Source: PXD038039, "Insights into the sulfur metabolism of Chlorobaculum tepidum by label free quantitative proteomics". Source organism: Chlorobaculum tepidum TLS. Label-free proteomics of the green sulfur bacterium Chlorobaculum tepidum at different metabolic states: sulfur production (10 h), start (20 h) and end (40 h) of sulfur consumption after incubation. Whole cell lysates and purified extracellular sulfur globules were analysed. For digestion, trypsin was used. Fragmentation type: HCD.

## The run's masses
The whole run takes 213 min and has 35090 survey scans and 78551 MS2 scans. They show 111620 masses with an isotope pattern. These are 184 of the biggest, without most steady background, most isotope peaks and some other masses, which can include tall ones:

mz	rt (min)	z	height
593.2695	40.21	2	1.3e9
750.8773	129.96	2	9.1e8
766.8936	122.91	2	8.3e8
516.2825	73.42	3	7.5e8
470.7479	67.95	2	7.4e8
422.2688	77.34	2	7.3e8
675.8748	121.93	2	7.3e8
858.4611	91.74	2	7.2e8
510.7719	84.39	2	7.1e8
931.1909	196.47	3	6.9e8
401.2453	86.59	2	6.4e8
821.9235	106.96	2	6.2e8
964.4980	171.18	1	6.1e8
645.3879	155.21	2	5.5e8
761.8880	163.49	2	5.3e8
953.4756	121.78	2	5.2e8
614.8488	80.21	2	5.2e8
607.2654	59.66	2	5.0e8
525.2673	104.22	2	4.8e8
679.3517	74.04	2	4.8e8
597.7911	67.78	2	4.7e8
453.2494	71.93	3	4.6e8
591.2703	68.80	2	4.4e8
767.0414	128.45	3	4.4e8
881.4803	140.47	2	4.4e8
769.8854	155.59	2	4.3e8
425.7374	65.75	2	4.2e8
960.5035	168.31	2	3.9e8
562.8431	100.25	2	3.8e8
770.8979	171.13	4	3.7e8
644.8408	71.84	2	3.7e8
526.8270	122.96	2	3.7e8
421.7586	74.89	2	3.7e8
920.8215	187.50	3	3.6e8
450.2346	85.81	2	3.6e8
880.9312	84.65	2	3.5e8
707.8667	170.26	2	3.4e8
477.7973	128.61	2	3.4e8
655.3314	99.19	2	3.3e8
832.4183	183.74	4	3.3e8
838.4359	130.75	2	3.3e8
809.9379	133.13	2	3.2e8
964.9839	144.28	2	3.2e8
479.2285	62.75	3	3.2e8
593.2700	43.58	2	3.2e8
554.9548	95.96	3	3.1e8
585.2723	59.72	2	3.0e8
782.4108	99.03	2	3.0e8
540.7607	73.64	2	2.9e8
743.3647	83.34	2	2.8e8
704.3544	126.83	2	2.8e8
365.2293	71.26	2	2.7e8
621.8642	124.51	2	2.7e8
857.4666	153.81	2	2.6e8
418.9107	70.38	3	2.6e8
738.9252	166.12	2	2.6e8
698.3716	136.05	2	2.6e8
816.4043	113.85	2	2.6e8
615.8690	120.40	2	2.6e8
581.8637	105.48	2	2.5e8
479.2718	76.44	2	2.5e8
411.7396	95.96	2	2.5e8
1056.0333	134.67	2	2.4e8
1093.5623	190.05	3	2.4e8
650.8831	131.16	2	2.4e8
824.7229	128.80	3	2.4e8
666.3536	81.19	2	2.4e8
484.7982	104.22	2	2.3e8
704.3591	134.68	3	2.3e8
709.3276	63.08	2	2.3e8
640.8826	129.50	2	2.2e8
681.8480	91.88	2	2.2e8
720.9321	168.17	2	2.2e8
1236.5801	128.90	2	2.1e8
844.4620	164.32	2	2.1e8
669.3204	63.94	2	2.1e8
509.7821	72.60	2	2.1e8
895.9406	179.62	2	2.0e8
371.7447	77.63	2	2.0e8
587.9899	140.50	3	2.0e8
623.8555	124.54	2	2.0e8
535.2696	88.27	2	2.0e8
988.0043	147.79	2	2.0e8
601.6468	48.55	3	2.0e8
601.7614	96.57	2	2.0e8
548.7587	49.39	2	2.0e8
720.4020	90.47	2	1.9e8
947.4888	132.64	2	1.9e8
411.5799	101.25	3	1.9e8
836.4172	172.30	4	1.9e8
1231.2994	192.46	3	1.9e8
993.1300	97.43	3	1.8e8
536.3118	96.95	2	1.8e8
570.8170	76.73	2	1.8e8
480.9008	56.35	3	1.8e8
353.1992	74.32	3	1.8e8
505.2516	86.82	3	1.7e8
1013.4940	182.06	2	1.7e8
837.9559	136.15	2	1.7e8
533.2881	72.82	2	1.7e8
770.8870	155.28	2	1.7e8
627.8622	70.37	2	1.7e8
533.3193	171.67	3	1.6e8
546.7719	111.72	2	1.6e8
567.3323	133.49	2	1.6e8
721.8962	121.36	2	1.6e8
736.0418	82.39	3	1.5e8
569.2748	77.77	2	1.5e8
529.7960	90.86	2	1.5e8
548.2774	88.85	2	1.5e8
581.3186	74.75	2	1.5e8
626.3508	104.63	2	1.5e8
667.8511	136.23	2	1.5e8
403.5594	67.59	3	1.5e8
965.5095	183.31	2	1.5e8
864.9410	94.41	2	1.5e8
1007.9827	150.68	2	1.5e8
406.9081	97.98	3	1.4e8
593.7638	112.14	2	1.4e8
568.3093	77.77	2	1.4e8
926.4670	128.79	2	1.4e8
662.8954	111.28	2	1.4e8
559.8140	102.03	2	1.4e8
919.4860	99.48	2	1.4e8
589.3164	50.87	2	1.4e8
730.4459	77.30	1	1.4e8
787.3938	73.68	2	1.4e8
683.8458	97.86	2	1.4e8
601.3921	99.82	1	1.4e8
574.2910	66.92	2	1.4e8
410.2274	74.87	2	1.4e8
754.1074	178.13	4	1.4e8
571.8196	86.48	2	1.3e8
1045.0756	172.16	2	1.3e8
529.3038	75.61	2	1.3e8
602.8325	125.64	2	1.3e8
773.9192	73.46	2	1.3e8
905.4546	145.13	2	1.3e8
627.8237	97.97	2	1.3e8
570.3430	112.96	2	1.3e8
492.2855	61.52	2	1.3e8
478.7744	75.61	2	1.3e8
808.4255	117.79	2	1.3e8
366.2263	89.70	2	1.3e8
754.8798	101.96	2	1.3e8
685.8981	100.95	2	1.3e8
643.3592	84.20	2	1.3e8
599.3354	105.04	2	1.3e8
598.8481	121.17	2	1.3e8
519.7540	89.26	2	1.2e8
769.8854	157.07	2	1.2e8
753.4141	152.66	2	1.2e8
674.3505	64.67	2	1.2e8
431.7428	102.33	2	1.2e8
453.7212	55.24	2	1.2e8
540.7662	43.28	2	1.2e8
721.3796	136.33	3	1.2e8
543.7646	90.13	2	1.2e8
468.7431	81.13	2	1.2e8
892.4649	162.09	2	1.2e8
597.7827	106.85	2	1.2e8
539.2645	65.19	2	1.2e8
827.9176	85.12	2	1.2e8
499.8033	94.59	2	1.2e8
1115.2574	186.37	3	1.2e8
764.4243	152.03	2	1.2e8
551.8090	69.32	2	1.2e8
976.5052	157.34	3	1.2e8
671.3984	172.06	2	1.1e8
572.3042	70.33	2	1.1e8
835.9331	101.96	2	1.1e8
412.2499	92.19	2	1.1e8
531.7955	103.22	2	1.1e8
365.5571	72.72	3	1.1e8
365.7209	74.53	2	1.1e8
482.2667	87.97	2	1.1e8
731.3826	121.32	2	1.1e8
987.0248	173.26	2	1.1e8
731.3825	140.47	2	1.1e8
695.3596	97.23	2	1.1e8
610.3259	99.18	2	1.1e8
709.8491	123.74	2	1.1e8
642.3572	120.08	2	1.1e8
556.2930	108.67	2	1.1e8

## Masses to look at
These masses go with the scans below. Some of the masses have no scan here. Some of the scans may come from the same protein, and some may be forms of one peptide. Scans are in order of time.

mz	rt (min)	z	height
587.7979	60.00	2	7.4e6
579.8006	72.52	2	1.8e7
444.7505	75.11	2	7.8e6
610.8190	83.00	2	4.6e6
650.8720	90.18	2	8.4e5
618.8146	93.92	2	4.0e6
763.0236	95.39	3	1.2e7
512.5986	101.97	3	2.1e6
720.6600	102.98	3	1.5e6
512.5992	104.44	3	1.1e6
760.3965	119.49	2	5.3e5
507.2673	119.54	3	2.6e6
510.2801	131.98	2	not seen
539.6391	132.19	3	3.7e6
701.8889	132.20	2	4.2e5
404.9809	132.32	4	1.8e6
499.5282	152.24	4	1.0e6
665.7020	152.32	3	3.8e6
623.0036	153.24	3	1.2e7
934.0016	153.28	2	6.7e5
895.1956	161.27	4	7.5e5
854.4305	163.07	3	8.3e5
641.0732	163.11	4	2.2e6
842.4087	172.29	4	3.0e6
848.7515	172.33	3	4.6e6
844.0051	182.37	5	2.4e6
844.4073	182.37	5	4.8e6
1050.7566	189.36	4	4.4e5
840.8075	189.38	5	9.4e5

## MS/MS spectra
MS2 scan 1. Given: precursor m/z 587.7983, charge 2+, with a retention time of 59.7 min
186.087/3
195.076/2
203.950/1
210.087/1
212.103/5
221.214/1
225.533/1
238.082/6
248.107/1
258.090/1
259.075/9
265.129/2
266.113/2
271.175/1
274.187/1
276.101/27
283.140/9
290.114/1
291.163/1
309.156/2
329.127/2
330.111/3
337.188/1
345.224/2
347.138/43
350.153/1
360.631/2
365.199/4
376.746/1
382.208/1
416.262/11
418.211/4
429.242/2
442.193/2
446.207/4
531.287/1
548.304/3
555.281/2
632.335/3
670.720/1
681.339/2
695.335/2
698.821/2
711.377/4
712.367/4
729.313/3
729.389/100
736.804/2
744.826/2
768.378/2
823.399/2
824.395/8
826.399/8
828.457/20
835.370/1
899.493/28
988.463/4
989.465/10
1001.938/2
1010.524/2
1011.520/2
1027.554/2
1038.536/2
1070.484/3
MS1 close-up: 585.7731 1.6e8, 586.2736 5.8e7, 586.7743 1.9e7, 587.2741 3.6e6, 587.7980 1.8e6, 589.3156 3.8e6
Suggested sequence: M(ox)QAVPTDQLR
Est. probability: 99%
Other candidates: none
Explained peaks: 212.103 (b2-CH4SO) | 248.107 (a2) | 258.090 (b2-H2O) | 259.075 (b2-NH3) | 271.175 (y2-NH3) | 276.101 (b2) | 283.140 (b3-CH4SO) | 329.127 (b3-H2O) | 330.111 (b3-NH3) | 347.138 (b3) | 365.199 (y6++) | 382.208 (b4-CH4SO) | 416.262 (y3) | 418.211 (a4) | 442.193 (internal PTDQ) | 446.207 (b4) | 531.287 (y4) | 555.281 (internal PTDQL) | 632.335 (y5) | 695.335 (b7-CH4SO) | 711.377 (y6-H2O) | 712.367 (y6-NH3) | 729.389 (y6) | 823.399 (b8-CH4SO) | 828.457 (y7) | 899.493 (y8) | 1010.524 (y9-NH3) | 1011.520 (y9-NH3 13C) | 1027.554 (y9)

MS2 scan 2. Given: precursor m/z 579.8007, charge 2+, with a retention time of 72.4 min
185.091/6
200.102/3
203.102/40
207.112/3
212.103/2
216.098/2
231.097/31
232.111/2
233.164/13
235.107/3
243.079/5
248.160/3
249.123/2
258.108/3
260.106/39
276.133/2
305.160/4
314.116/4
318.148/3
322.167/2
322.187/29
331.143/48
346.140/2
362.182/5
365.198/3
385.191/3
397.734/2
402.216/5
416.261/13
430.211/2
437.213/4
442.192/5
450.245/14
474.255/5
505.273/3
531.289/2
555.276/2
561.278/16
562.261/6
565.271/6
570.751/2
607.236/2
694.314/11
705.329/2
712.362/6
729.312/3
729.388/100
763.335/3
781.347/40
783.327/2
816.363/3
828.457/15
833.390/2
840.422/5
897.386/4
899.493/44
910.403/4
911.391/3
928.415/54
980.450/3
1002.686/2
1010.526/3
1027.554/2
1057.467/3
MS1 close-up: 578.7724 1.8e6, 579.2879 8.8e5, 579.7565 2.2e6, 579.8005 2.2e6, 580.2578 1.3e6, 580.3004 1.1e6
Compared with scan 1, the neutral mass is about 16.00 Da lighter. The peaks in common include that scan's y3, y4, y6, y6++, y7, y8 and y9. Moved by the same mass: that scan's b2 to 260.106, b3 to 331.143, b4 to 430.211.
Suggested sequence: MQAVPTDQLR
Est. probability: 99%
Other candidates: none
Explained peaks: 200.102 (internal QA) | 232.111 (a2) | 243.079 (b2-NH3) | 260.106 (b2) | 314.116 (b3-NH3) | 331.143 (b3) | 365.198 (y6++) | 402.216 (a4) | 416.261 (y3) | 430.211 (b4) | 442.192 (internal PTDQ) | 505.273 (y9-H2O++) | 531.289 (y4) | 555.276 (internal PTDQL) | 712.362 (y6-NH3) | 729.388 (y6) | 828.457 (y7) | 899.493 (y8) | 1010.526 (y9-NH3) | 1027.554 (y9)
Likely co-fragmented peptide: TEFSEQDFR [z=2] - 231.097 (b2) | 322.187 (y2) | 437.213 (y3) | 565.271 (y4) | 694.314 (y5) | 781.347 (y6) | 928.415 (y7)

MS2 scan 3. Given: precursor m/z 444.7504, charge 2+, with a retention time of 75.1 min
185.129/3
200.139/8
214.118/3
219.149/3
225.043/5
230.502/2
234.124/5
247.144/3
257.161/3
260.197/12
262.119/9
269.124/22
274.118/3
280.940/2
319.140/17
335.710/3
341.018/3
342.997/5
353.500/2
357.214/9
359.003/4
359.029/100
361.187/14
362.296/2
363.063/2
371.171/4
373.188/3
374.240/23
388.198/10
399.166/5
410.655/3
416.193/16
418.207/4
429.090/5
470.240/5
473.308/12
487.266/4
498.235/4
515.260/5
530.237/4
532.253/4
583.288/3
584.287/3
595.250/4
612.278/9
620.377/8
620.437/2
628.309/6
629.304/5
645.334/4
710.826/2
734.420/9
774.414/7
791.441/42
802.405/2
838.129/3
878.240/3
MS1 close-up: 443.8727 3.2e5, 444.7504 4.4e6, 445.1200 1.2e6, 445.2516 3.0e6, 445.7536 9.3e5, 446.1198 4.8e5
Suggested sequence: PGNFVNIK
Est. probability: 99%
Other candidates: none
Explained peaks: 214.118 (internal VN) | 219.149 (internal FV-CO) | 234.124 (internal NF-CO) | 247.144 (internal FV) | 260.197 (y2) | 262.119 (internal NF) | 269.124 (b3) | 319.140 (internal GNF) | 357.214 (y3-NH3) | 361.187 (internal NFV) | 374.240 (y3) | 388.198 (a4) | 399.166 (b4-NH3) | 416.193 (b4) | 418.207 (internal GNFV) | 473.308 (y4) | 487.266 (a5) | 498.235 (b5-NH3) | 515.260 (b5) | 612.278 (b6-NH3) | 620.377 (y5) | 629.304 (b6) | 734.420 (y6) | 774.414 (y7-NH3) | 791.441 (y7)

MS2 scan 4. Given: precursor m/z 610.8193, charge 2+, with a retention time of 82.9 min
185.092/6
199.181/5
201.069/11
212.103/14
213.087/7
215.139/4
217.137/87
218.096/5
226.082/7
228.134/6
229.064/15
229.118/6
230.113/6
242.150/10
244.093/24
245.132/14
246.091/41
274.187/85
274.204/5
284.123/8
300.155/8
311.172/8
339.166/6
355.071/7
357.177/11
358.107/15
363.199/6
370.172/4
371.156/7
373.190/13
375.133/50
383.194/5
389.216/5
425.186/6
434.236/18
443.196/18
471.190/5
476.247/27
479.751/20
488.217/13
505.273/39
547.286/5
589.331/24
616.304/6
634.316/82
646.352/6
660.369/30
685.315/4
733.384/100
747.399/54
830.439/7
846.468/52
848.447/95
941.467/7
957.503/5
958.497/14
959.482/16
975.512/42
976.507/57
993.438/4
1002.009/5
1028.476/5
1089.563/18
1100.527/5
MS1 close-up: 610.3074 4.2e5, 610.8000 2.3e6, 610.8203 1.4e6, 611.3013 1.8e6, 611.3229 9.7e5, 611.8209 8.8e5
Suggested sequence: MLQTSAISDVR
Est. probability: 99%
Other candidates: none
Explained peaks: 212.103 (internal QT-H2O) | 217.137 (a2) | 230.113 (internal QT) | 242.150 (internal LQ) | 245.132 (b2) | 274.187 (y2) | 373.190 (b3) | 389.216 (y3) | 476.247 (y4) | 479.751 (y9-H2O++) | 589.331 (y5) | 660.369 (y6) | 747.399 (y7) | 830.439 (y8-H2O) | 848.447 (y8) | 958.497 (y9-H2O) | 959.482 (y9-NH3) | 976.507 (y9)
Likely co-fragmented peptide: MNELVEAATRS [z=2] - 246.091 (b2) | 363.199 (y3) | 375.133 (b3) | 434.236 (y4) | 488.217 (b4) | 505.273 (y5) | 634.316 (y6) | 733.384 (y7) | 846.468 (y8) | 975.512 (y9)

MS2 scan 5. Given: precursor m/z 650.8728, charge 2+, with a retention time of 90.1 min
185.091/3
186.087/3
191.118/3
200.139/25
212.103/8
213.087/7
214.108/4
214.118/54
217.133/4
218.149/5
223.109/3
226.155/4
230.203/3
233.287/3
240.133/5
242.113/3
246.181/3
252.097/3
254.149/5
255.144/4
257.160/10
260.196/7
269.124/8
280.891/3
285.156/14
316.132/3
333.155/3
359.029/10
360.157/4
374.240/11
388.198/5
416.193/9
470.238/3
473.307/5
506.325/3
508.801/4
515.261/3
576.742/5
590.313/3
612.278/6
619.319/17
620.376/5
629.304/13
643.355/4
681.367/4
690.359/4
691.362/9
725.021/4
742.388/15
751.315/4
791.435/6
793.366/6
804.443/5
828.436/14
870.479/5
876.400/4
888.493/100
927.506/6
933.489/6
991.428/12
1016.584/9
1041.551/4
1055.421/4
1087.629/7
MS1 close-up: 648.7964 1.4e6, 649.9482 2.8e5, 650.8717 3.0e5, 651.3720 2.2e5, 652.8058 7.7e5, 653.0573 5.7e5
Against scan 3, the neutral mass is about 412.24 Da heavier. Shared peaks include that scan's y2, y3, y4, y5 and y7. Shifted by that mass: that scan's b3 to 681.367 (b8 here), b4 to 828.436 (b9 here), b5 to 927.506 (b10 here), b6 to 1041.551 (b11 here).
Suggested sequence: AAAAKPGNFVNIK
Est. probability: 99%
Other candidates: none
Explained peaks: 200.139 (internal AK) | 214.118 (b3) | 226.155 (internal KP) | 257.160 (a4) | 260.196 (y2) | 269.124 (internal PGN) | 285.156 (b4) | 374.240 (y3) | 416.193 (internal PGNF) | 473.307 (y4) | 508.801 (y9++) | 515.261 (internal PGNFV) | 620.376 (y5) | 629.304 (internal PGNFVN) | 681.367 (b8) | 791.435 (y7) | 828.436 (b9) | 888.493 (y8) | 927.506 (b10) | 1016.584 (y9) | 1041.551 (b11) | 1087.629 (y10)

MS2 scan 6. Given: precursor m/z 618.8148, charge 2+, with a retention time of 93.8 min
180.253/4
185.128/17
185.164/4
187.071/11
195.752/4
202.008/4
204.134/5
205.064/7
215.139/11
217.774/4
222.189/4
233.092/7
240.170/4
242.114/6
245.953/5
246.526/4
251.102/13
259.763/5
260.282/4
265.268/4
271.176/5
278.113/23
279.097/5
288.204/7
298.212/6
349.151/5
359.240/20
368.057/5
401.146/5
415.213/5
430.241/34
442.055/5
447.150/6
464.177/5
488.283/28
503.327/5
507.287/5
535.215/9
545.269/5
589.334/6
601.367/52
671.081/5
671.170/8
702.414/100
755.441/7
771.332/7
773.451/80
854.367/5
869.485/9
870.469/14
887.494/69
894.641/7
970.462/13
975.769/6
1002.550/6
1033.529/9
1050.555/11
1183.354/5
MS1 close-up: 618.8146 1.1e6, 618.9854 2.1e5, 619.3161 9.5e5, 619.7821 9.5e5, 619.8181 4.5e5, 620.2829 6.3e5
Suggested sequence: ADYNATIEALR
Est. probability: 99%
Other candidates: none
Explained peaks: 185.128 (internal AL) | 187.071 (b2) | 215.139 (internal TI) | 251.102 (internal DY-CO) | 271.176 (y2-NH3) | 278.113 (internal YN) | 279.097 (internal DY) | 288.204 (y2) | 349.151 (internal YNA) | 359.240 (y3) | 447.150 (b4-NH3) | 464.177 (b4) | 488.283 (y4) | 535.215 (b5) | 601.367 (y5) | 702.414 (y6) | 755.441 (y7-H2O) | 773.451 (y7) | 869.485 (y8-H2O) | 870.469 (y8-NH3) | 887.494 (y8) | 1033.529 (y9-NH3) | 1050.555 (y9)

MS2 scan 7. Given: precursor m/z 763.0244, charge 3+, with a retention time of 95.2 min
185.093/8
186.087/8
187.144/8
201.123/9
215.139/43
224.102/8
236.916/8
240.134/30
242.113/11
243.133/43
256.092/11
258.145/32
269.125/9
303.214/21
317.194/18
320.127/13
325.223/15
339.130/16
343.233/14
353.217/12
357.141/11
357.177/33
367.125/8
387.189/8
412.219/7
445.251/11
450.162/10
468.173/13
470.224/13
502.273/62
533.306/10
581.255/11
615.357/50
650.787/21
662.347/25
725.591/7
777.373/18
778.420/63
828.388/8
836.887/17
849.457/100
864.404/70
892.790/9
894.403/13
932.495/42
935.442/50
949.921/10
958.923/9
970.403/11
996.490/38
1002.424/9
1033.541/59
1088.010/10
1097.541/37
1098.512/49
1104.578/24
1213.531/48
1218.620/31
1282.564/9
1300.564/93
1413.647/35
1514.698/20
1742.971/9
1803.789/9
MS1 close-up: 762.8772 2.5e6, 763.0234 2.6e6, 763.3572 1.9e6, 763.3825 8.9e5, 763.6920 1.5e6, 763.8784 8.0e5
Suggested sequence: LGSIEDGTTLSDYASDETERK
Est. probability: 99%
Other candidates: none
Explained peaks: 240.134 (b3-H2O) | 258.145 (b3) | 303.214 (y2) | 353.217 (b4-H2O) | 387.189 (internal GSIE) | 533.306 (y4) | 650.787 (y11++) | 662.347 (y5) | 777.373 (y6) | 836.887 (y15++) | 864.404 (y7) | 894.403 (y16++) | 935.442 (y8) | 949.921 (y17-H2O++) | 958.923 (y17++) | 1098.512 (y9) | 1213.531 (y10) | 1282.564 (y11-H2O) | 1300.564 (y11) | 1413.647 (y12) | 1514.698 (y13)
Likely co-fragmented peptide: LENATM(ox)AYLGQAAR [z=2] - 243.133 (b2) | 317.194 (y3) | 357.177 (b3) | 445.251 (y4) | 502.273 (y5) | 615.357 (y6) | 778.420 (y7) | 849.457 (y8) | 996.490 (y9) | 1097.541 (y10)

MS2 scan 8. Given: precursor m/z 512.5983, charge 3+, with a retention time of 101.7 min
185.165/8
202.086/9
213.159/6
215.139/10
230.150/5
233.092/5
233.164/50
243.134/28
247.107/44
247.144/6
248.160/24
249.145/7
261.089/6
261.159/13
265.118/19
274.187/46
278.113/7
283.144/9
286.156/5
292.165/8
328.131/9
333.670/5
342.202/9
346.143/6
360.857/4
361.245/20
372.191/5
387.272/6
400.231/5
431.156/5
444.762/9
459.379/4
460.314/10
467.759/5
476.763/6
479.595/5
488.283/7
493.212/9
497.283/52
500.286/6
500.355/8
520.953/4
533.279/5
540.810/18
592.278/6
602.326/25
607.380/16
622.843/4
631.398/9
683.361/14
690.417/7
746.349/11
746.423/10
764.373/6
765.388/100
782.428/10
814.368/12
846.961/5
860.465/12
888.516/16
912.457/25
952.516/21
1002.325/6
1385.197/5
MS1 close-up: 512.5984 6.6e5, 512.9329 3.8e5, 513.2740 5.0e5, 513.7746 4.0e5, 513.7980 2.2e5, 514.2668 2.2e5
Suggested sequence: EYYKPTM(ox)FVLTK
Est. probability: 99%
Other candidates: none
Explained peaks: 230.150 (y2-H2O) | 248.160 (y2) | 265.118 (a2) | 361.245 (y3) | 444.762 (y8-CH4SO++) | 460.314 (y4) | 467.759 (y8-H2O++) | 476.763 (y8++) | 540.810 (y9++) | 607.380 (y5) | 690.417 (y6-CH4SO) | 888.516 (y8-CH4SO) | 952.516 (y8)
Likely co-fragmented peptide: YNDMLLVR [z=2] - 274.187 (y2) | 278.113 (b2) | 387.272 (y3) | 500.355 (y4) | 631.398 (y5) | 746.423 (y6) | 860.465 (y7)

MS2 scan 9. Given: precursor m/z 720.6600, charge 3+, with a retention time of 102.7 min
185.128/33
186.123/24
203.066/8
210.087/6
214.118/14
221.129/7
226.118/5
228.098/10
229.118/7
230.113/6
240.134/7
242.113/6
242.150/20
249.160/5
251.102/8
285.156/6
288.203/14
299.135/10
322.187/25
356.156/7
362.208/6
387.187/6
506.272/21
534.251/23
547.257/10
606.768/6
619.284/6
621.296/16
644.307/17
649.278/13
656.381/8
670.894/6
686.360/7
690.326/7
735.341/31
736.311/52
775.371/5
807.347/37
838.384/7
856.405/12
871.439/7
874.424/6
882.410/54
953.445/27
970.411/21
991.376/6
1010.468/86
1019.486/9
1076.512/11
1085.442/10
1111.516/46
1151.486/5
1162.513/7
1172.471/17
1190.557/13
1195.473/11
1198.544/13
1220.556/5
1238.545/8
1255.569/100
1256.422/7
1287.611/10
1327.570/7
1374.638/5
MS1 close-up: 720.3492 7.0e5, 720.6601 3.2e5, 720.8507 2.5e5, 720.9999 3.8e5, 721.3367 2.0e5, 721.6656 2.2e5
Suggested sequence: LGSIEDGTTLSDYASDETER selected as M+1
Est. probability: 90%
Other candidates: none
Explained peaks: 240.134 (b3-H2O) | 534.251 (y4) | 649.278 (y5) | 736.311 (y6) | 807.347 (y7) | 856.405 (b9-H2O) | 874.424 (b9) | 970.411 (y8) | 1085.442 (y9) | 1172.471 (y10)

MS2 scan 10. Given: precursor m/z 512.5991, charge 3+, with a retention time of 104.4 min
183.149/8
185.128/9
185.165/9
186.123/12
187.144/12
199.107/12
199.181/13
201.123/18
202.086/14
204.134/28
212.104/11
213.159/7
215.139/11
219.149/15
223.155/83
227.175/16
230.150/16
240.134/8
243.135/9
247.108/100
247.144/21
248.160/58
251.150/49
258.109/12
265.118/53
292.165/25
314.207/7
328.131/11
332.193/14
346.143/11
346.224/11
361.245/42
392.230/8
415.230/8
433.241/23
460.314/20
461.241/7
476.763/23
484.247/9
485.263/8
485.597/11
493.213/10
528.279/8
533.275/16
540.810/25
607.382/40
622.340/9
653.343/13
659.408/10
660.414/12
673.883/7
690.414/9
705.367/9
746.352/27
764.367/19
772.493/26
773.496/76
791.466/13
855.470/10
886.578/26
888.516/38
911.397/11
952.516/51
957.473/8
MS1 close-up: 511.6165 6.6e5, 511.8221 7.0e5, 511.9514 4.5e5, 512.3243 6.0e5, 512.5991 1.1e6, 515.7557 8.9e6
Same precursor as scan 8, but 3 min later. Shared peaks include scan 8's y2, y3, y4, y5, y8, y8++ and y9++.
Suggested sequence: EYYKPTM(ox)FVLTK
Est. probability: 99%
Other candidates: none
Explained peaks: 230.150 (y2-H2O) | 248.160 (y2) | 265.118 (a2) | 314.207 (internal VLT) | 328.131 (internal PTM(ox)-H2O) | 346.143 (internal PTM(ox)) | 361.245 (y3) | 415.230 (y10+++) | 460.314 (y4) | 476.763 (y8++) | 493.213 (internal PTM(ox)F) | 540.810 (y9++) | 607.382 (y5) | 622.340 (y10++) | 690.414 (y6-CH4SO) | 705.367 (internal PTM(ox)FVL) | 764.367 (b6-H2O) | 791.466 (y7-CH4SO) | 855.470 (y7) | 888.516 (y8-CH4SO) | 911.397 (b7-H2O) | 952.516 (y8)

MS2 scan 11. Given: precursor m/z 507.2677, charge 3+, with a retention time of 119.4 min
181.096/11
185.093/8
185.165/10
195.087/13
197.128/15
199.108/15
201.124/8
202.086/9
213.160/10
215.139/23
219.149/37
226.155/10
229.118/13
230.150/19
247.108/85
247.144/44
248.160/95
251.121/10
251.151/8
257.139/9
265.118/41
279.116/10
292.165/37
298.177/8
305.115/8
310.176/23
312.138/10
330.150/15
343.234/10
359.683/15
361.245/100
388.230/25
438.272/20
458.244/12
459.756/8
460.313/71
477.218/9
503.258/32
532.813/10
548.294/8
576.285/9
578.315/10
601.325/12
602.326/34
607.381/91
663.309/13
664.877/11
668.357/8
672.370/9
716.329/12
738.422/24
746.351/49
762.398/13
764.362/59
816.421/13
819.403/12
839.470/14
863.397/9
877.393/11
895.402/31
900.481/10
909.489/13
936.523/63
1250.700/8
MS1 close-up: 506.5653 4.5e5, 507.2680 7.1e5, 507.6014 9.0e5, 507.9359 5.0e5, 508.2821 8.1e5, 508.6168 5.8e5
Against scan 8, this peptide measures about 15.99 Da lighter. Shared peaks include that scan's y2, y3, y4 and y5. Shifted by that mass, divided by the ion's charge: scan 8's y8 to 936.523, y9++ to 532.813.
Suggested sequence: EYYKPTMFVLTK
Est. probability: 99%
Other candidates: none
Explained peaks: 181.096 (internal PT-H2O) | 185.165 (internal VL-CO) | 197.128 (internal LT-H2O) | 199.108 (internal PT) | 213.160 (internal VL) | 215.139 (internal LT) | 219.149 (internal FV-CO) | 226.155 (internal KP) | 230.150 (y2-H2O) | 247.144 (internal FV) | 248.160 (y2) | 251.121 (internal MF-CO) | 265.118 (a2) | 279.116 (internal MF) | 292.165 (internal YK) | 312.138 (internal PTM-H2O) | 330.150 (internal PTM) | 343.234 (y3-H2O) | 361.245 (y3) | 458.244 (internal KPTM) | 459.756 (y8-H2O++) | 460.313 (y4) | 477.218 (internal PTMF) | 532.813 (y9++) | 576.285 (internal PTMFV) | 607.381 (y5) | 663.309 (b5-H2O) | 738.422 (y6) | 764.362 (b6-H2O) | 839.470 (y7) | 895.402 (b7-H2O) | 936.523 (y8)

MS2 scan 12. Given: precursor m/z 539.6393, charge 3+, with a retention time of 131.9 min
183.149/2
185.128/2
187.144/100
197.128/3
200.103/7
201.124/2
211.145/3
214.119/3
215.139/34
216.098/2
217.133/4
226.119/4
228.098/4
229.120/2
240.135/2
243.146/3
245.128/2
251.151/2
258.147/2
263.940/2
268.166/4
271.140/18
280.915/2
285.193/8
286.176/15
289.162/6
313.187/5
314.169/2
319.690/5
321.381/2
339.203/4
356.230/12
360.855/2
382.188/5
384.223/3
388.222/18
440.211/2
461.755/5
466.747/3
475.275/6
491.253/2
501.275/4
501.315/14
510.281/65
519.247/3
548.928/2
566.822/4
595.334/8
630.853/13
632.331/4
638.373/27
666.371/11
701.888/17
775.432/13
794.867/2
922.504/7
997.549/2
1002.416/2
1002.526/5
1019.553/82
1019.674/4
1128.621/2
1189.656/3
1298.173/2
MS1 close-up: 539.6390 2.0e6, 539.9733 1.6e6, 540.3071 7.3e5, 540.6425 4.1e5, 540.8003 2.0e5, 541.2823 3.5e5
Suggested sequence: TLAAAGIPFHHLVGGR
Est. probability: 99%
Other candidates: none
Explained peaks: 183.149 (internal IP-CO) | 185.128 (internal LA) | 187.144 (a2) | 197.128 (b2-H2O) | 200.103 (internal AAG) | 211.145 (internal IP) | 214.119 (internal AAA) | 215.139 (b2) | 217.133 (internal PF-CO) | 245.128 (internal PF) | 251.151 (internal HL) | 268.166 (b3-H2O) | 271.140 (internal AAAG) | 286.176 (b3) | 289.162 (y3) | 313.187 (internal AAGI) | 319.690 (y6++) | 339.203 (b4-H2O) | 382.188 (internal PFH) | 388.222 (y7++) | 461.755 (y8++) | 501.315 (y5) | 510.281 (y9++) | 519.247 (internal PFHH) | 566.822 (y10++) | 595.334 (y11++) | 630.853 (y12++) | 632.331 (internal PFHHL) | 638.373 (y6) | 666.371 (y13++) | 701.888 (y14++) | 775.432 (y7) | 922.504 (y8) | 1002.526 (y9-NH3) | 1019.553 (y9) | 1189.656 (y11)

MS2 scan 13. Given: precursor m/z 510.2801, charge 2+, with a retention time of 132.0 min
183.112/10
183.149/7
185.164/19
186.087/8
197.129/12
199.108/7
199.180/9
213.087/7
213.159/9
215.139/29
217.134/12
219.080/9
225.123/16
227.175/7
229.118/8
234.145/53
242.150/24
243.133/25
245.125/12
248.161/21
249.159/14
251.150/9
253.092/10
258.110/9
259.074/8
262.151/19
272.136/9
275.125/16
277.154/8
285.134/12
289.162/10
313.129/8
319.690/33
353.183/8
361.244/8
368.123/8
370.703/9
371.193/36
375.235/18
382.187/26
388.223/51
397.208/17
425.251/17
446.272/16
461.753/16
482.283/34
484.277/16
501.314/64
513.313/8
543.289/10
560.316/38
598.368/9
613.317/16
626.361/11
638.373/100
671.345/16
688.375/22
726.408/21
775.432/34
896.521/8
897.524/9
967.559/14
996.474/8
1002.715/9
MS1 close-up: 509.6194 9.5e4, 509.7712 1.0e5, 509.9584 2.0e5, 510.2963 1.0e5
Against scan 12, the neutral mass is about 597.35 Da lighter. Shared peaks include scan 12's y3, y5, y6, y6++, y7 and y8++.
Suggested sequence: PFHHLVGGR
Est. probability: 99%
Other candidates: none
Explained peaks: 217.134 (a2) | 245.125 (b2) | 272.136 (y3-NH3) | 289.162 (y3) | 319.690 (y6++) | 382.187 (b3) | 461.753 (y8++) | 501.314 (y5) | 638.373 (y6) | 775.432 (y7)

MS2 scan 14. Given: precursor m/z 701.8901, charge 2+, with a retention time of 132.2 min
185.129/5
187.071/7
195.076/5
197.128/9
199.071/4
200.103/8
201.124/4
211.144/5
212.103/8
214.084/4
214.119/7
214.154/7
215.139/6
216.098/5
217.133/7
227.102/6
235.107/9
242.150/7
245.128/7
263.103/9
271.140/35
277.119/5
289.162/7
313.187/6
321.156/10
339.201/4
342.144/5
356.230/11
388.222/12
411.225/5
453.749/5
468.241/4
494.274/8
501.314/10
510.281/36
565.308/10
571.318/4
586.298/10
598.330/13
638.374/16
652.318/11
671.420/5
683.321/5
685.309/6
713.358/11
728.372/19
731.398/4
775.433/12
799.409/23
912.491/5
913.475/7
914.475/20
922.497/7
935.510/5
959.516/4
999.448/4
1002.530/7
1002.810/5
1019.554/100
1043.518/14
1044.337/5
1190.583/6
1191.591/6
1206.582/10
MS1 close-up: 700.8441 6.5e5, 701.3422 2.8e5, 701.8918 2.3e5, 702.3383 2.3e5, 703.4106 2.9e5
Compared with scan 12, the neutral mass is about 214.13 Da lighter. The two peak together, so the shorter may have broken off the longer in the ion source. Shared peaks include scan 12's y3, y5, y6, y7, y7++, y8, y9 and y9++.
Suggested sequence: AAAGIPFHHLVGGR
Est. probability: 99%
Other candidates: none
Explained peaks: 200.103 (internal AAG) | 214.119 (b3) | 242.150 (internal AGI) | 271.140 (b4) | 289.162 (y3) | 313.187 (internal AAGI) | 339.201 (internal AGIP) | 388.222 (y7++) | 501.314 (y5) | 510.281 (y9++) | 638.374 (y6) | 731.398 (internal PFHHLV) | 775.433 (y7) | 922.497 (y8) | 1002.530 (y9-NH3) | 1019.554 (y9)

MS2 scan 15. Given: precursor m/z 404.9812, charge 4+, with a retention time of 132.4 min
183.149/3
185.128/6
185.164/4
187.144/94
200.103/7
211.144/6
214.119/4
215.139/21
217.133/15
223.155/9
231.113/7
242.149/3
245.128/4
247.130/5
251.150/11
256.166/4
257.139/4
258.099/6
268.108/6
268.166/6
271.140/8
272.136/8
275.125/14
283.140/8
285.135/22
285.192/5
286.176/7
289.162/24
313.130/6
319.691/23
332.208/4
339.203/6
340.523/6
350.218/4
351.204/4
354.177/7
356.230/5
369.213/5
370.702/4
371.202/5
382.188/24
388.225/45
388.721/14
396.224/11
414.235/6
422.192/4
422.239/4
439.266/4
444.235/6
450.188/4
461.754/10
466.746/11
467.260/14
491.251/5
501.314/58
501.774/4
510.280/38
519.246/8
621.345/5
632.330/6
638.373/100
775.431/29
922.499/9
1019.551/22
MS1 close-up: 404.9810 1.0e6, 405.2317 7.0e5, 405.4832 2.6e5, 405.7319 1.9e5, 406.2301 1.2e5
Same neutral mass as scan 12, in a different charge state. The peaks in common include that scan's y5, y6, y6++, y7, y8, y8++, y9 and y9++.
Suggested sequence: TLAAAGIPFHHLVGGR
Est. probability: 98%
Other candidates: none
Explained peaks: 183.149 (internal IP-CO) | 185.128 (internal LA) | 187.144 (a2) | 200.103 (internal AAG) | 211.144 (internal IP) | 214.119 (internal AAA) | 215.139 (b2) | 217.133 (internal PF-CO) | 223.155 (internal HL-CO) | 242.149 (internal AGI) | 245.128 (internal PF) | 247.130 (internal HH-CO) | 251.150 (internal HL) | 256.166 (internal LAA) | 257.139 (internal FH-CO) | 268.166 (b3-H2O) | 271.140 (internal AAAG) | 272.136 (y3-NH3) | 275.125 (internal HH) | 285.135 (internal FH) | 286.176 (b3) | 289.162 (y3) | 319.691 (y6++) | 339.203 (b4-H2O) | 340.523 (y9+++) | 350.218 (internal HLV) | 371.202 (y4-NH3) | 382.188 (internal PFH) | 422.192 (internal FHH) | 461.754 (y8++) | 467.260 (b6-H2O) | 501.314 (y5) | 510.280 (y9++) | 519.246 (internal PFHH) | 621.345 (y6-NH3) | 632.330 (internal PFHHL) | 638.373 (y6) | 775.431 (y7) | 922.499 (y8) | 1019.551 (y9)

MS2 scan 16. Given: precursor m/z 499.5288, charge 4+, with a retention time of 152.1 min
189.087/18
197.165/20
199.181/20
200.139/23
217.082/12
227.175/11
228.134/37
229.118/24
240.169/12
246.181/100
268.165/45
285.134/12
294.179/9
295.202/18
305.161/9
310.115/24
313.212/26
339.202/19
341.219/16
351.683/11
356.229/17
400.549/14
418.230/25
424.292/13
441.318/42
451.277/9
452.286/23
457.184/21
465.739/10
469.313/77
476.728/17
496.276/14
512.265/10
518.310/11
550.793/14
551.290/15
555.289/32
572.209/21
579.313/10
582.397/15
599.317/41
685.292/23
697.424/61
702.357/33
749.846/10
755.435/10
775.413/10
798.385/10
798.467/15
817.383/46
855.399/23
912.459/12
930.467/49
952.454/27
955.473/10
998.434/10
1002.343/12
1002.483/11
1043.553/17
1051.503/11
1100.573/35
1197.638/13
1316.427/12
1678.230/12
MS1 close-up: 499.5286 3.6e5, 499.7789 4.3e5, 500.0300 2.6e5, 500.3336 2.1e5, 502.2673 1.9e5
Suggested sequence: KINIIDTPGLLDFHGDVK
Est. probability: 99%
Other candidates: none
Explained peaks: 189.087 (internal DT-CO) | 199.181 (internal II-CO) | 200.139 (internal IN-CO) | 217.082 (internal DT) | 227.175 (internal II) | 228.134 (internal IN) | 229.118 (internal ID) | 246.181 (y2) | 268.165 (internal PGL) | 285.134 (internal FH) | 310.115 (internal HGD) | 339.202 (b3-NH3) | 341.219 (internal INI) | 351.683 (y6++) | 356.229 (b3) | 418.230 (y4) | 441.318 (a4) | 452.286 (b4-NH3) | 457.184 (internal DFHG) | 465.739 (y8++) | 469.313 (b4) | 496.276 (internal PGLLD) | 550.793 (y10++) | 551.290 (y10++ 13C) | 555.289 (y5) | 582.397 (b5) | 599.317 (y11++) | 697.424 (b6) | 702.357 (y6) | 798.467 (b7) | 817.383 (y7) | 912.459 (y8-H2O) | 930.467 (y8) | 1043.553 (y9) | 1100.573 (y10)

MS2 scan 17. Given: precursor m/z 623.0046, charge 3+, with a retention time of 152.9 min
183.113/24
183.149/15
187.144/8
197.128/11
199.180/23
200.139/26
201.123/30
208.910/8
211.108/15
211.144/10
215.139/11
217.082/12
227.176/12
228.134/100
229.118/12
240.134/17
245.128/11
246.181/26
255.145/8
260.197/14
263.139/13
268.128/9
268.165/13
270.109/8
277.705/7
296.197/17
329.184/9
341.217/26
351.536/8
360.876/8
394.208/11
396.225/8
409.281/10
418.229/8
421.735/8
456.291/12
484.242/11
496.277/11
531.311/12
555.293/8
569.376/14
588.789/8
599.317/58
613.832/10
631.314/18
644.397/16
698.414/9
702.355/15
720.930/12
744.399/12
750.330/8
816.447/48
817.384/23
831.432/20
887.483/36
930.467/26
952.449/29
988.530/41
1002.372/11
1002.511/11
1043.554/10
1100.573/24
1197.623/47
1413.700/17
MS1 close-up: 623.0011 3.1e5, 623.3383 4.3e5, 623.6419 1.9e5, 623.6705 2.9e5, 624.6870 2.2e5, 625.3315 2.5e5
Against scan 16, this peptide measures about 128.09 Da lighter. The peaks in common include that scan's y4, y5, y6, y7, y8, y9, y10 and y11++. Moved by the same mass: that scan's b3 to 228.134 (b2 here), b4 to 341.217 (b3 here).
Suggested sequence: INIIDTPGLLDFHGDVK
Est. probability: 99%
Other candidates: none
Explained peaks: 200.139 (a2) | 211.108 (b2-NH3) | 228.134 (b2) | 246.181 (y2) | 268.165 (internal PGL) | 341.217 (b3) | 418.229 (y4) | 496.277 (internal PGLLD) | 555.293 (y5) | 599.317 (y11++) | 702.355 (y6) | 817.384 (y7) | 930.467 (y8) | 1043.554 (y9) | 1100.573 (y10) | 1197.623 (y11) | 1413.700 (y13)

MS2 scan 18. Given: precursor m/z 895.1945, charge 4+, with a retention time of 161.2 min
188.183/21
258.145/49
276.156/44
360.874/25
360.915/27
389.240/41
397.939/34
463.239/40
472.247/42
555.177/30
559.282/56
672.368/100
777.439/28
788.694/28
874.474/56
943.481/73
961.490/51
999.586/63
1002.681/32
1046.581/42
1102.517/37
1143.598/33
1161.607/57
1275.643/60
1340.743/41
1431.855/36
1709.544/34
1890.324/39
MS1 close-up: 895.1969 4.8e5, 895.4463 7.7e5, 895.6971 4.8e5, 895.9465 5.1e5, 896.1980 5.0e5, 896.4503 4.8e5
Suggested sequence: SRSDLLTTSLSNVSTATDDGSEGFHGNVVQLLEK
Est. probability: 90%
Other candidates: none
Explained peaks: 258.145 (y2-H2O) | 276.156 (y2) | 389.240 (y3) | 472.247 (b9-H2O++) | 559.282 (b5) | 672.368 (b6) | 874.474 (b8) | 943.481 (b9-H2O) | 961.490 (b9) | 999.586 (y9) | 1102.517 (y21++) | 1143.598 (b11-H2O) | 1161.607 (b11) | 1275.643 (b12) | 1340.743 (y12)

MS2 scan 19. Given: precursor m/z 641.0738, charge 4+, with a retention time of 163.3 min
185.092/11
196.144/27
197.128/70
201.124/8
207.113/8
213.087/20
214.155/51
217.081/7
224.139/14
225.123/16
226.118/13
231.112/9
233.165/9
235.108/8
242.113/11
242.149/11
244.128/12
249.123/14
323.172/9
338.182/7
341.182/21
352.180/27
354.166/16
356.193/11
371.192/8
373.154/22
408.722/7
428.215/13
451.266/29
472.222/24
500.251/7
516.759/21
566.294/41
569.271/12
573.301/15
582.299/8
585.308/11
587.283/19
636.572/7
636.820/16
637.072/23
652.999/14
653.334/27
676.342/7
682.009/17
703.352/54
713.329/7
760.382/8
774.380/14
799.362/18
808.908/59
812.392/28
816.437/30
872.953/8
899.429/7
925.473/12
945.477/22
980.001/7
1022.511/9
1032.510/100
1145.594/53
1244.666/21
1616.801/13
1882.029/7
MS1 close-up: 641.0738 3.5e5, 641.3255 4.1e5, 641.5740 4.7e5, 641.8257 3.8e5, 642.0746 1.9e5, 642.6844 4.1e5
Suggested sequence: QIEFSPDKPGSMVISEIHDLYR
Est. probability: 99%
Other candidates: none
Explained peaks: 185.092 (internal SP) | 201.124 (internal IS) | 207.113 (internal FS-CO) | 213.087 (internal PD) | 214.155 (a2) | 217.081 (internal SE) | 224.139 (b2-H2O) | 225.123 (b2-NH3) | 235.108 (internal FS) | 242.113 (internal PGS) | 242.149 (b2) | 244.128 (internal DK) | 338.182 (y2) | 341.182 (internal PDK) | 352.180 (y5++) | 354.166 (b3-NH3) | 371.192 (b3) | 373.154 (internal PGSM) | 408.722 (y6++) | 428.215 (internal SPDK) | 451.266 (y3) | 472.222 (internal PGSMV) | 500.251 (b4-H2O) | 516.759 (y8++) | 566.294 (y4) | 573.301 (y9++) | 585.308 (internal PGSMVI) | 587.283 (b5-H2O) | 636.572 (parent-H2O++++) | 636.820 (parent-NH3++++) | 637.072 (parent-NH3++++ 13C) | 652.999 (y17+++) | 653.334 (y17+++ 13C) | 682.009 (y18+++) | 703.352 (y5) | 760.382 (y13++) | 799.362 (b7-H2O) | 808.908 (b15++) | 816.437 (y6) | 872.953 (y15++) | 1022.511 (y18++) | 1032.510 (y8) | 1145.594 (y9) | 1244.666 (y10) | 1616.801 (b15)

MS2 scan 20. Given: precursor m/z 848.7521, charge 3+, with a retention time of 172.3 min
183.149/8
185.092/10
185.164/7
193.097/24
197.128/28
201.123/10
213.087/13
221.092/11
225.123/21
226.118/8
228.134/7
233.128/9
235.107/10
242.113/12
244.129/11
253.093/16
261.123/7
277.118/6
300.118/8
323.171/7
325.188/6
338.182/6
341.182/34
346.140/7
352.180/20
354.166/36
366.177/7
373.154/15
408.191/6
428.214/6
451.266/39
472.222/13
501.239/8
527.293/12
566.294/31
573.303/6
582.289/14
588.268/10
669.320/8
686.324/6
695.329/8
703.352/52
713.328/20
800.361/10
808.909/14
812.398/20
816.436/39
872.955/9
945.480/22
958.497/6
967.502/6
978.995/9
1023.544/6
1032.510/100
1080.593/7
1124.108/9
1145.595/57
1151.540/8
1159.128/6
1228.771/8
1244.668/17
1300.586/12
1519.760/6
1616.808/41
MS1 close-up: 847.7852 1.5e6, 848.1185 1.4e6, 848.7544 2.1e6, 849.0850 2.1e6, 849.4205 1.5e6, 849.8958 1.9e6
Against scan 19, this peptide measures about 17.03 Da lighter. Shared peaks include scan 19's y5, y5++, y6, y8, y9, y9++, y10 and y15++. Shifted by that mass: that scan's b2 to 225.123, b3 to 354.166.
Suggested sequence: (pyro)-QIEFSPDKPGSMVISEIHDLYR
Est. probability: 99%
Other candidates: none
Explained peaks: 185.092 (internal SP) | 197.128 (a2) | 201.123 (internal IS) | 213.087 (internal PD) | 225.123 (b2) | 235.107 (internal FS) | 242.113 (internal PGS) | 244.129 (internal DK) | 253.093 (internal HD) | 277.118 (internal EF) | 300.118 (internal SPD) | 338.182 (y2) | 341.182 (internal PDK) | 352.180 (y5++) | 354.166 (b3) | 366.177 (internal IHD) | 373.154 (internal PGSM) | 428.214 (internal SPDK) | 451.266 (y3) | 472.222 (internal PGSMV) | 501.239 (b4) | 566.294 (y4) | 573.303 (y9++) | 582.289 (internal PDKPGS) | 588.268 (b5) | 686.324 (y5-NH3) | 703.352 (y5) | 808.909 (y14++) | 816.436 (y6) | 872.955 (y15++) | 945.480 (y7) | 978.995 (y17++) | 1032.510 (y8) | 1145.595 (y9) | 1151.540 (b11-H2O) | 1244.668 (y10) | 1300.586 (b12) | 1519.760 (y13) | 1616.808 (y14)

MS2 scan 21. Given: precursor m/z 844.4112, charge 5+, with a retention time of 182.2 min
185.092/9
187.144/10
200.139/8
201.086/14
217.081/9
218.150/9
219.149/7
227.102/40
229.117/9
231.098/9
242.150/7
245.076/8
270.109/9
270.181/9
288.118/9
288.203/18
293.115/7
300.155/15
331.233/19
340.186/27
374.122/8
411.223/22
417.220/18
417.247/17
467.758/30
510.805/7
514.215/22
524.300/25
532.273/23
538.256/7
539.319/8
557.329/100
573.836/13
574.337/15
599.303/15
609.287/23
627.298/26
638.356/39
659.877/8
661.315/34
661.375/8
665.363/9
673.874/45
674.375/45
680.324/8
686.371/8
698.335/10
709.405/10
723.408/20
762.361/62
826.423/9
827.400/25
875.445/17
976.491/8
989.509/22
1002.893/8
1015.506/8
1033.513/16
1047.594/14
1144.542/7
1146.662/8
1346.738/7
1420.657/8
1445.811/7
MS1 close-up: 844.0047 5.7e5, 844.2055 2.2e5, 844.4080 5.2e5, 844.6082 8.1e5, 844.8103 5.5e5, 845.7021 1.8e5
Suggested sequence: KAEVLHQQLVEAVAETDEELM(ox)NHFFEEGTLTEDELR selected as M+2
Est. probability: 85%
Other candidates: none
Explained peaks: 200.139 (b2) | 201.086 (internal AE) | 217.081 (internal TD) | 229.117 (internal EV) | 231.098 (internal ET) | 242.150 (internal QL) | 245.076 (internal DE) | 270.109 (internal EGT-H2O) | 288.118 (internal EGT) | 288.203 (y2) | 300.155 (internal AEV) | 374.122 (internal DEE) | 411.223 (b4-NH3) | 417.247 (y3) | 467.758 (b8++) | 524.300 (b9++) | 532.273 (y4) | 573.836 (b10++) | 574.337 (b10++ 13C) | 638.356 (b11++) | 661.315 (y5) | 665.363 (b12-NH3++) | 673.874 (b12++) | 674.375 (b12++ 13C) | 723.408 (b13++) | 762.361 (y6) | 875.445 (y7) | 976.491 (y8) | 1015.506 (y9-H2O) | 1033.513 (y9) | 1047.594 (b9) | 1144.542 (y10-H2O) | 1146.662 (b10) | 1346.738 (b12) | 1420.657 (y12-H2O) | 1445.811 (b13)

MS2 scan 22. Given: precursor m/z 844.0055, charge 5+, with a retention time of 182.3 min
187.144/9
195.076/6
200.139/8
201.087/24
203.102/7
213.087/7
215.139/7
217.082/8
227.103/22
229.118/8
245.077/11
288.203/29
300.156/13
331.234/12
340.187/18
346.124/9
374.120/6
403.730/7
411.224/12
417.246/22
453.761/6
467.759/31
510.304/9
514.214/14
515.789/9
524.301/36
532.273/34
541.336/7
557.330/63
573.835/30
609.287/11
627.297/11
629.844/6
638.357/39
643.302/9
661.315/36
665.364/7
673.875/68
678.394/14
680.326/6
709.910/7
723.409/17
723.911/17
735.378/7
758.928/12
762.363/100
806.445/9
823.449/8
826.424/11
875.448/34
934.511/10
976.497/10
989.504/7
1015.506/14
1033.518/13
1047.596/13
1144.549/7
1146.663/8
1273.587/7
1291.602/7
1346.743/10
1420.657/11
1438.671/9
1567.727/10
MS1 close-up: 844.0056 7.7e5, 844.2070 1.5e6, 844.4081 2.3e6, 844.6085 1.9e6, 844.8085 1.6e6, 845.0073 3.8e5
Suggested sequence: KAEVLHQQLVEAVAETDEELM(ox)NHFFEEGTLTEDELR
Est. probability: 99%
Other candidates: none
Explained peaks: 187.144 (internal TL-CO) | 200.139 (b2) | 201.087 (internal AE) | 215.139 (internal TL) | 217.082 (internal TD) | 229.118 (internal EV) | 245.077 (internal DE) | 288.203 (y2) | 300.156 (internal AEV) | 346.124 (internal ETD) | 374.120 (internal DEE) | 403.730 (b7++) | 411.224 (b4-NH3) | 417.246 (y3) | 467.759 (b8++) | 515.789 (b9-NH3++) | 524.301 (b9++) | 532.273 (y4) | 541.336 (b5) | 573.835 (b10++) | 629.844 (b11-NH3++) | 638.357 (b11++) | 643.302 (y5-H2O) | 661.315 (y5) | 665.364 (b12-NH3++) | 673.875 (b12++) | 678.394 (b6) | 723.409 (b13++) | 723.911 (b13++ 13C) | 758.928 (b14++) | 762.363 (y6) | 806.445 (b7) | 823.449 (b15++) | 875.448 (y7) | 934.511 (b8) | 976.497 (y8) | 1015.506 (y9-H2O) | 1033.518 (y9) | 1047.596 (b9) | 1144.549 (y10-H2O) | 1146.663 (b10) | 1273.587 (y11-H2O) | 1291.602 (y11) | 1346.743 (b12) | 1420.657 (y12-H2O) | 1438.671 (y12) | 1567.727 (y13-H2O)

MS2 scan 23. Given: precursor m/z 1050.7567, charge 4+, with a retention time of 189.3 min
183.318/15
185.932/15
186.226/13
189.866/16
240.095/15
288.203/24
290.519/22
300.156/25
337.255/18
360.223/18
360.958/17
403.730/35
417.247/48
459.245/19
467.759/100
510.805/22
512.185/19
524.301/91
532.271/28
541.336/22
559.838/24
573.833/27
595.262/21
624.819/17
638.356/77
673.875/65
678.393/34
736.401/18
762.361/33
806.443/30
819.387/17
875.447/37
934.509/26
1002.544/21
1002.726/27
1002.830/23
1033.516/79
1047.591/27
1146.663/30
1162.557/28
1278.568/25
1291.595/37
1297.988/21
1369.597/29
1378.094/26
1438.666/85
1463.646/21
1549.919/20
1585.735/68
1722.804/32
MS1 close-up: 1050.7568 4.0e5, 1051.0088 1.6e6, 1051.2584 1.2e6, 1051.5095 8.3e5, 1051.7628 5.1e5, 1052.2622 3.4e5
Relative to scan 22, the neutral mass is about 15.99 Da lighter. Shared peaks include that scan's y2, y3, y4, y6, y7, y9, y11 and y12.
Suggested sequence: KAEVLHQQLVEAVAETDEELMNHFFEEGTLTEDELR
Est. probability: 99%
Other candidates: none
Explained peaks: 288.203 (y2) | 300.156 (internal AEV) | 403.730 (b7++) | 417.247 (y3) | 459.245 (b8-NH3++) | 467.759 (b8++) | 524.301 (b9++) | 532.271 (y4) | 541.336 (b5) | 573.833 (b10++) | 638.356 (b11++) | 673.875 (b12++) | 678.393 (b6) | 762.361 (y6) | 806.443 (b7) | 875.447 (y7) | 934.509 (b8) | 1033.516 (y9) | 1047.591 (b9) | 1146.663 (b10) | 1162.557 (y10) | 1291.595 (y11) | 1369.597 (y23-NH3++) | 1378.094 (y23++) | 1438.666 (y12) | 1585.735 (y13) | 1722.804 (y14)

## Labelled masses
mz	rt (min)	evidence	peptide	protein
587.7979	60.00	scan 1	M(ox)QAVPTDQLR	fusA-2
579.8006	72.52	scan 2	MQAVPTDQLR	fusA-2
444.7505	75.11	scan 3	PGNFVNIK	pyrDII
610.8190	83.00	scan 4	MLQTSAISDVR	pyrDII
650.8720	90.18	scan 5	AAAAKPGNFVNIK	pyrDII
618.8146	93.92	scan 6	ADYNATIEALR	fusA-2
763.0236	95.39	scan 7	LGSIEDGTTLSDYASDETERK	fusA-2
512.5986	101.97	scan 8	EYYKPTM(ox)FVLTK	fusA-2
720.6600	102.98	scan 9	LGSIEDGTTLSDYASDETER selected as M+1	fusA-2
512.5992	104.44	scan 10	EYYKPTM(ox)FVLTK	fusA-2
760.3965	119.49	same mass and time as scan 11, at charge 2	EYYKPTMFVLTK	fusA-2
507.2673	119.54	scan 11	EYYKPTMFVLTK	fusA-2
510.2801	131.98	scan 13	PFHHLVGGR	pyrDII
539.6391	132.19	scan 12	TLAAAGIPFHHLVGGR	pyrDII
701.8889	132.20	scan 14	AAAGIPFHHLVGGR	pyrDII
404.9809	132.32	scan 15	TLAAAGIPFHHLVGGR	pyrDII
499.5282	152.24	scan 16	KINIIDTPGLLDFHGDVK	fusA-2
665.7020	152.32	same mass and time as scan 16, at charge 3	KINIIDTPGLLDFHGDVK	fusA-2
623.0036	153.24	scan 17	INIIDTPGLLDFHGDVK	fusA-2
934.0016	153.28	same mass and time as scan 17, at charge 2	INIIDTPGLLDFHGDVK	fusA-2
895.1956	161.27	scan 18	SRSDLLTTSLSNVSTATDDGSEGFHGNVVQLLEK	pyrDII
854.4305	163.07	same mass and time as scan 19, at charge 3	QIEFSPDKPGSMVISEIHDLYR	fusA-2
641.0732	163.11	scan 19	QIEFSPDKPGSMVISEIHDLYR	fusA-2
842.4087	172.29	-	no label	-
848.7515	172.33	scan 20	(pyro)-QIEFSPDKPGSMVISEIHDLYR	fusA-2
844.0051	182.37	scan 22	KAEVLHQQLVEAVAETDEELM(ox)NHFFEEGTLTEDELR	fusA-2
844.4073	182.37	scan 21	KAEVLHQQLVEAVAETDEELM(ox)NHFFEEGTLTEDELR selected as M+2	fusA-2
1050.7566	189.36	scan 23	KAEVLHQQLVEAVAETDEELMNHFFEEGTLTEDELR	fusA-2
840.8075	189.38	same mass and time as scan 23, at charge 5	KAEVLHQQLVEAVAETDEELMNHFFEEGTLTEDELR	fusA-2

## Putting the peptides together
- Scans 1, 2, 6, 7, 8, 9, 10, 11, 16, 17, 19, 20, 21, 22 and 23: 9 peptides of Elongation factor G (fusA-2, Q8KG26). These scans cover residues 1-10, 39-59, 75-92, 124-135, 141-151, 182-203 and 205-240 of its 692 residues.
- Scans 3, 4, 5, 12, 13, 14, 15 and 18: 7 peptides of Dihydroorotate dehydrogenase, electron transfer subunit (pyrDII, Q8KB48). These scans cover residues 1-11, 35-47 and 131-180 of its 264 residues.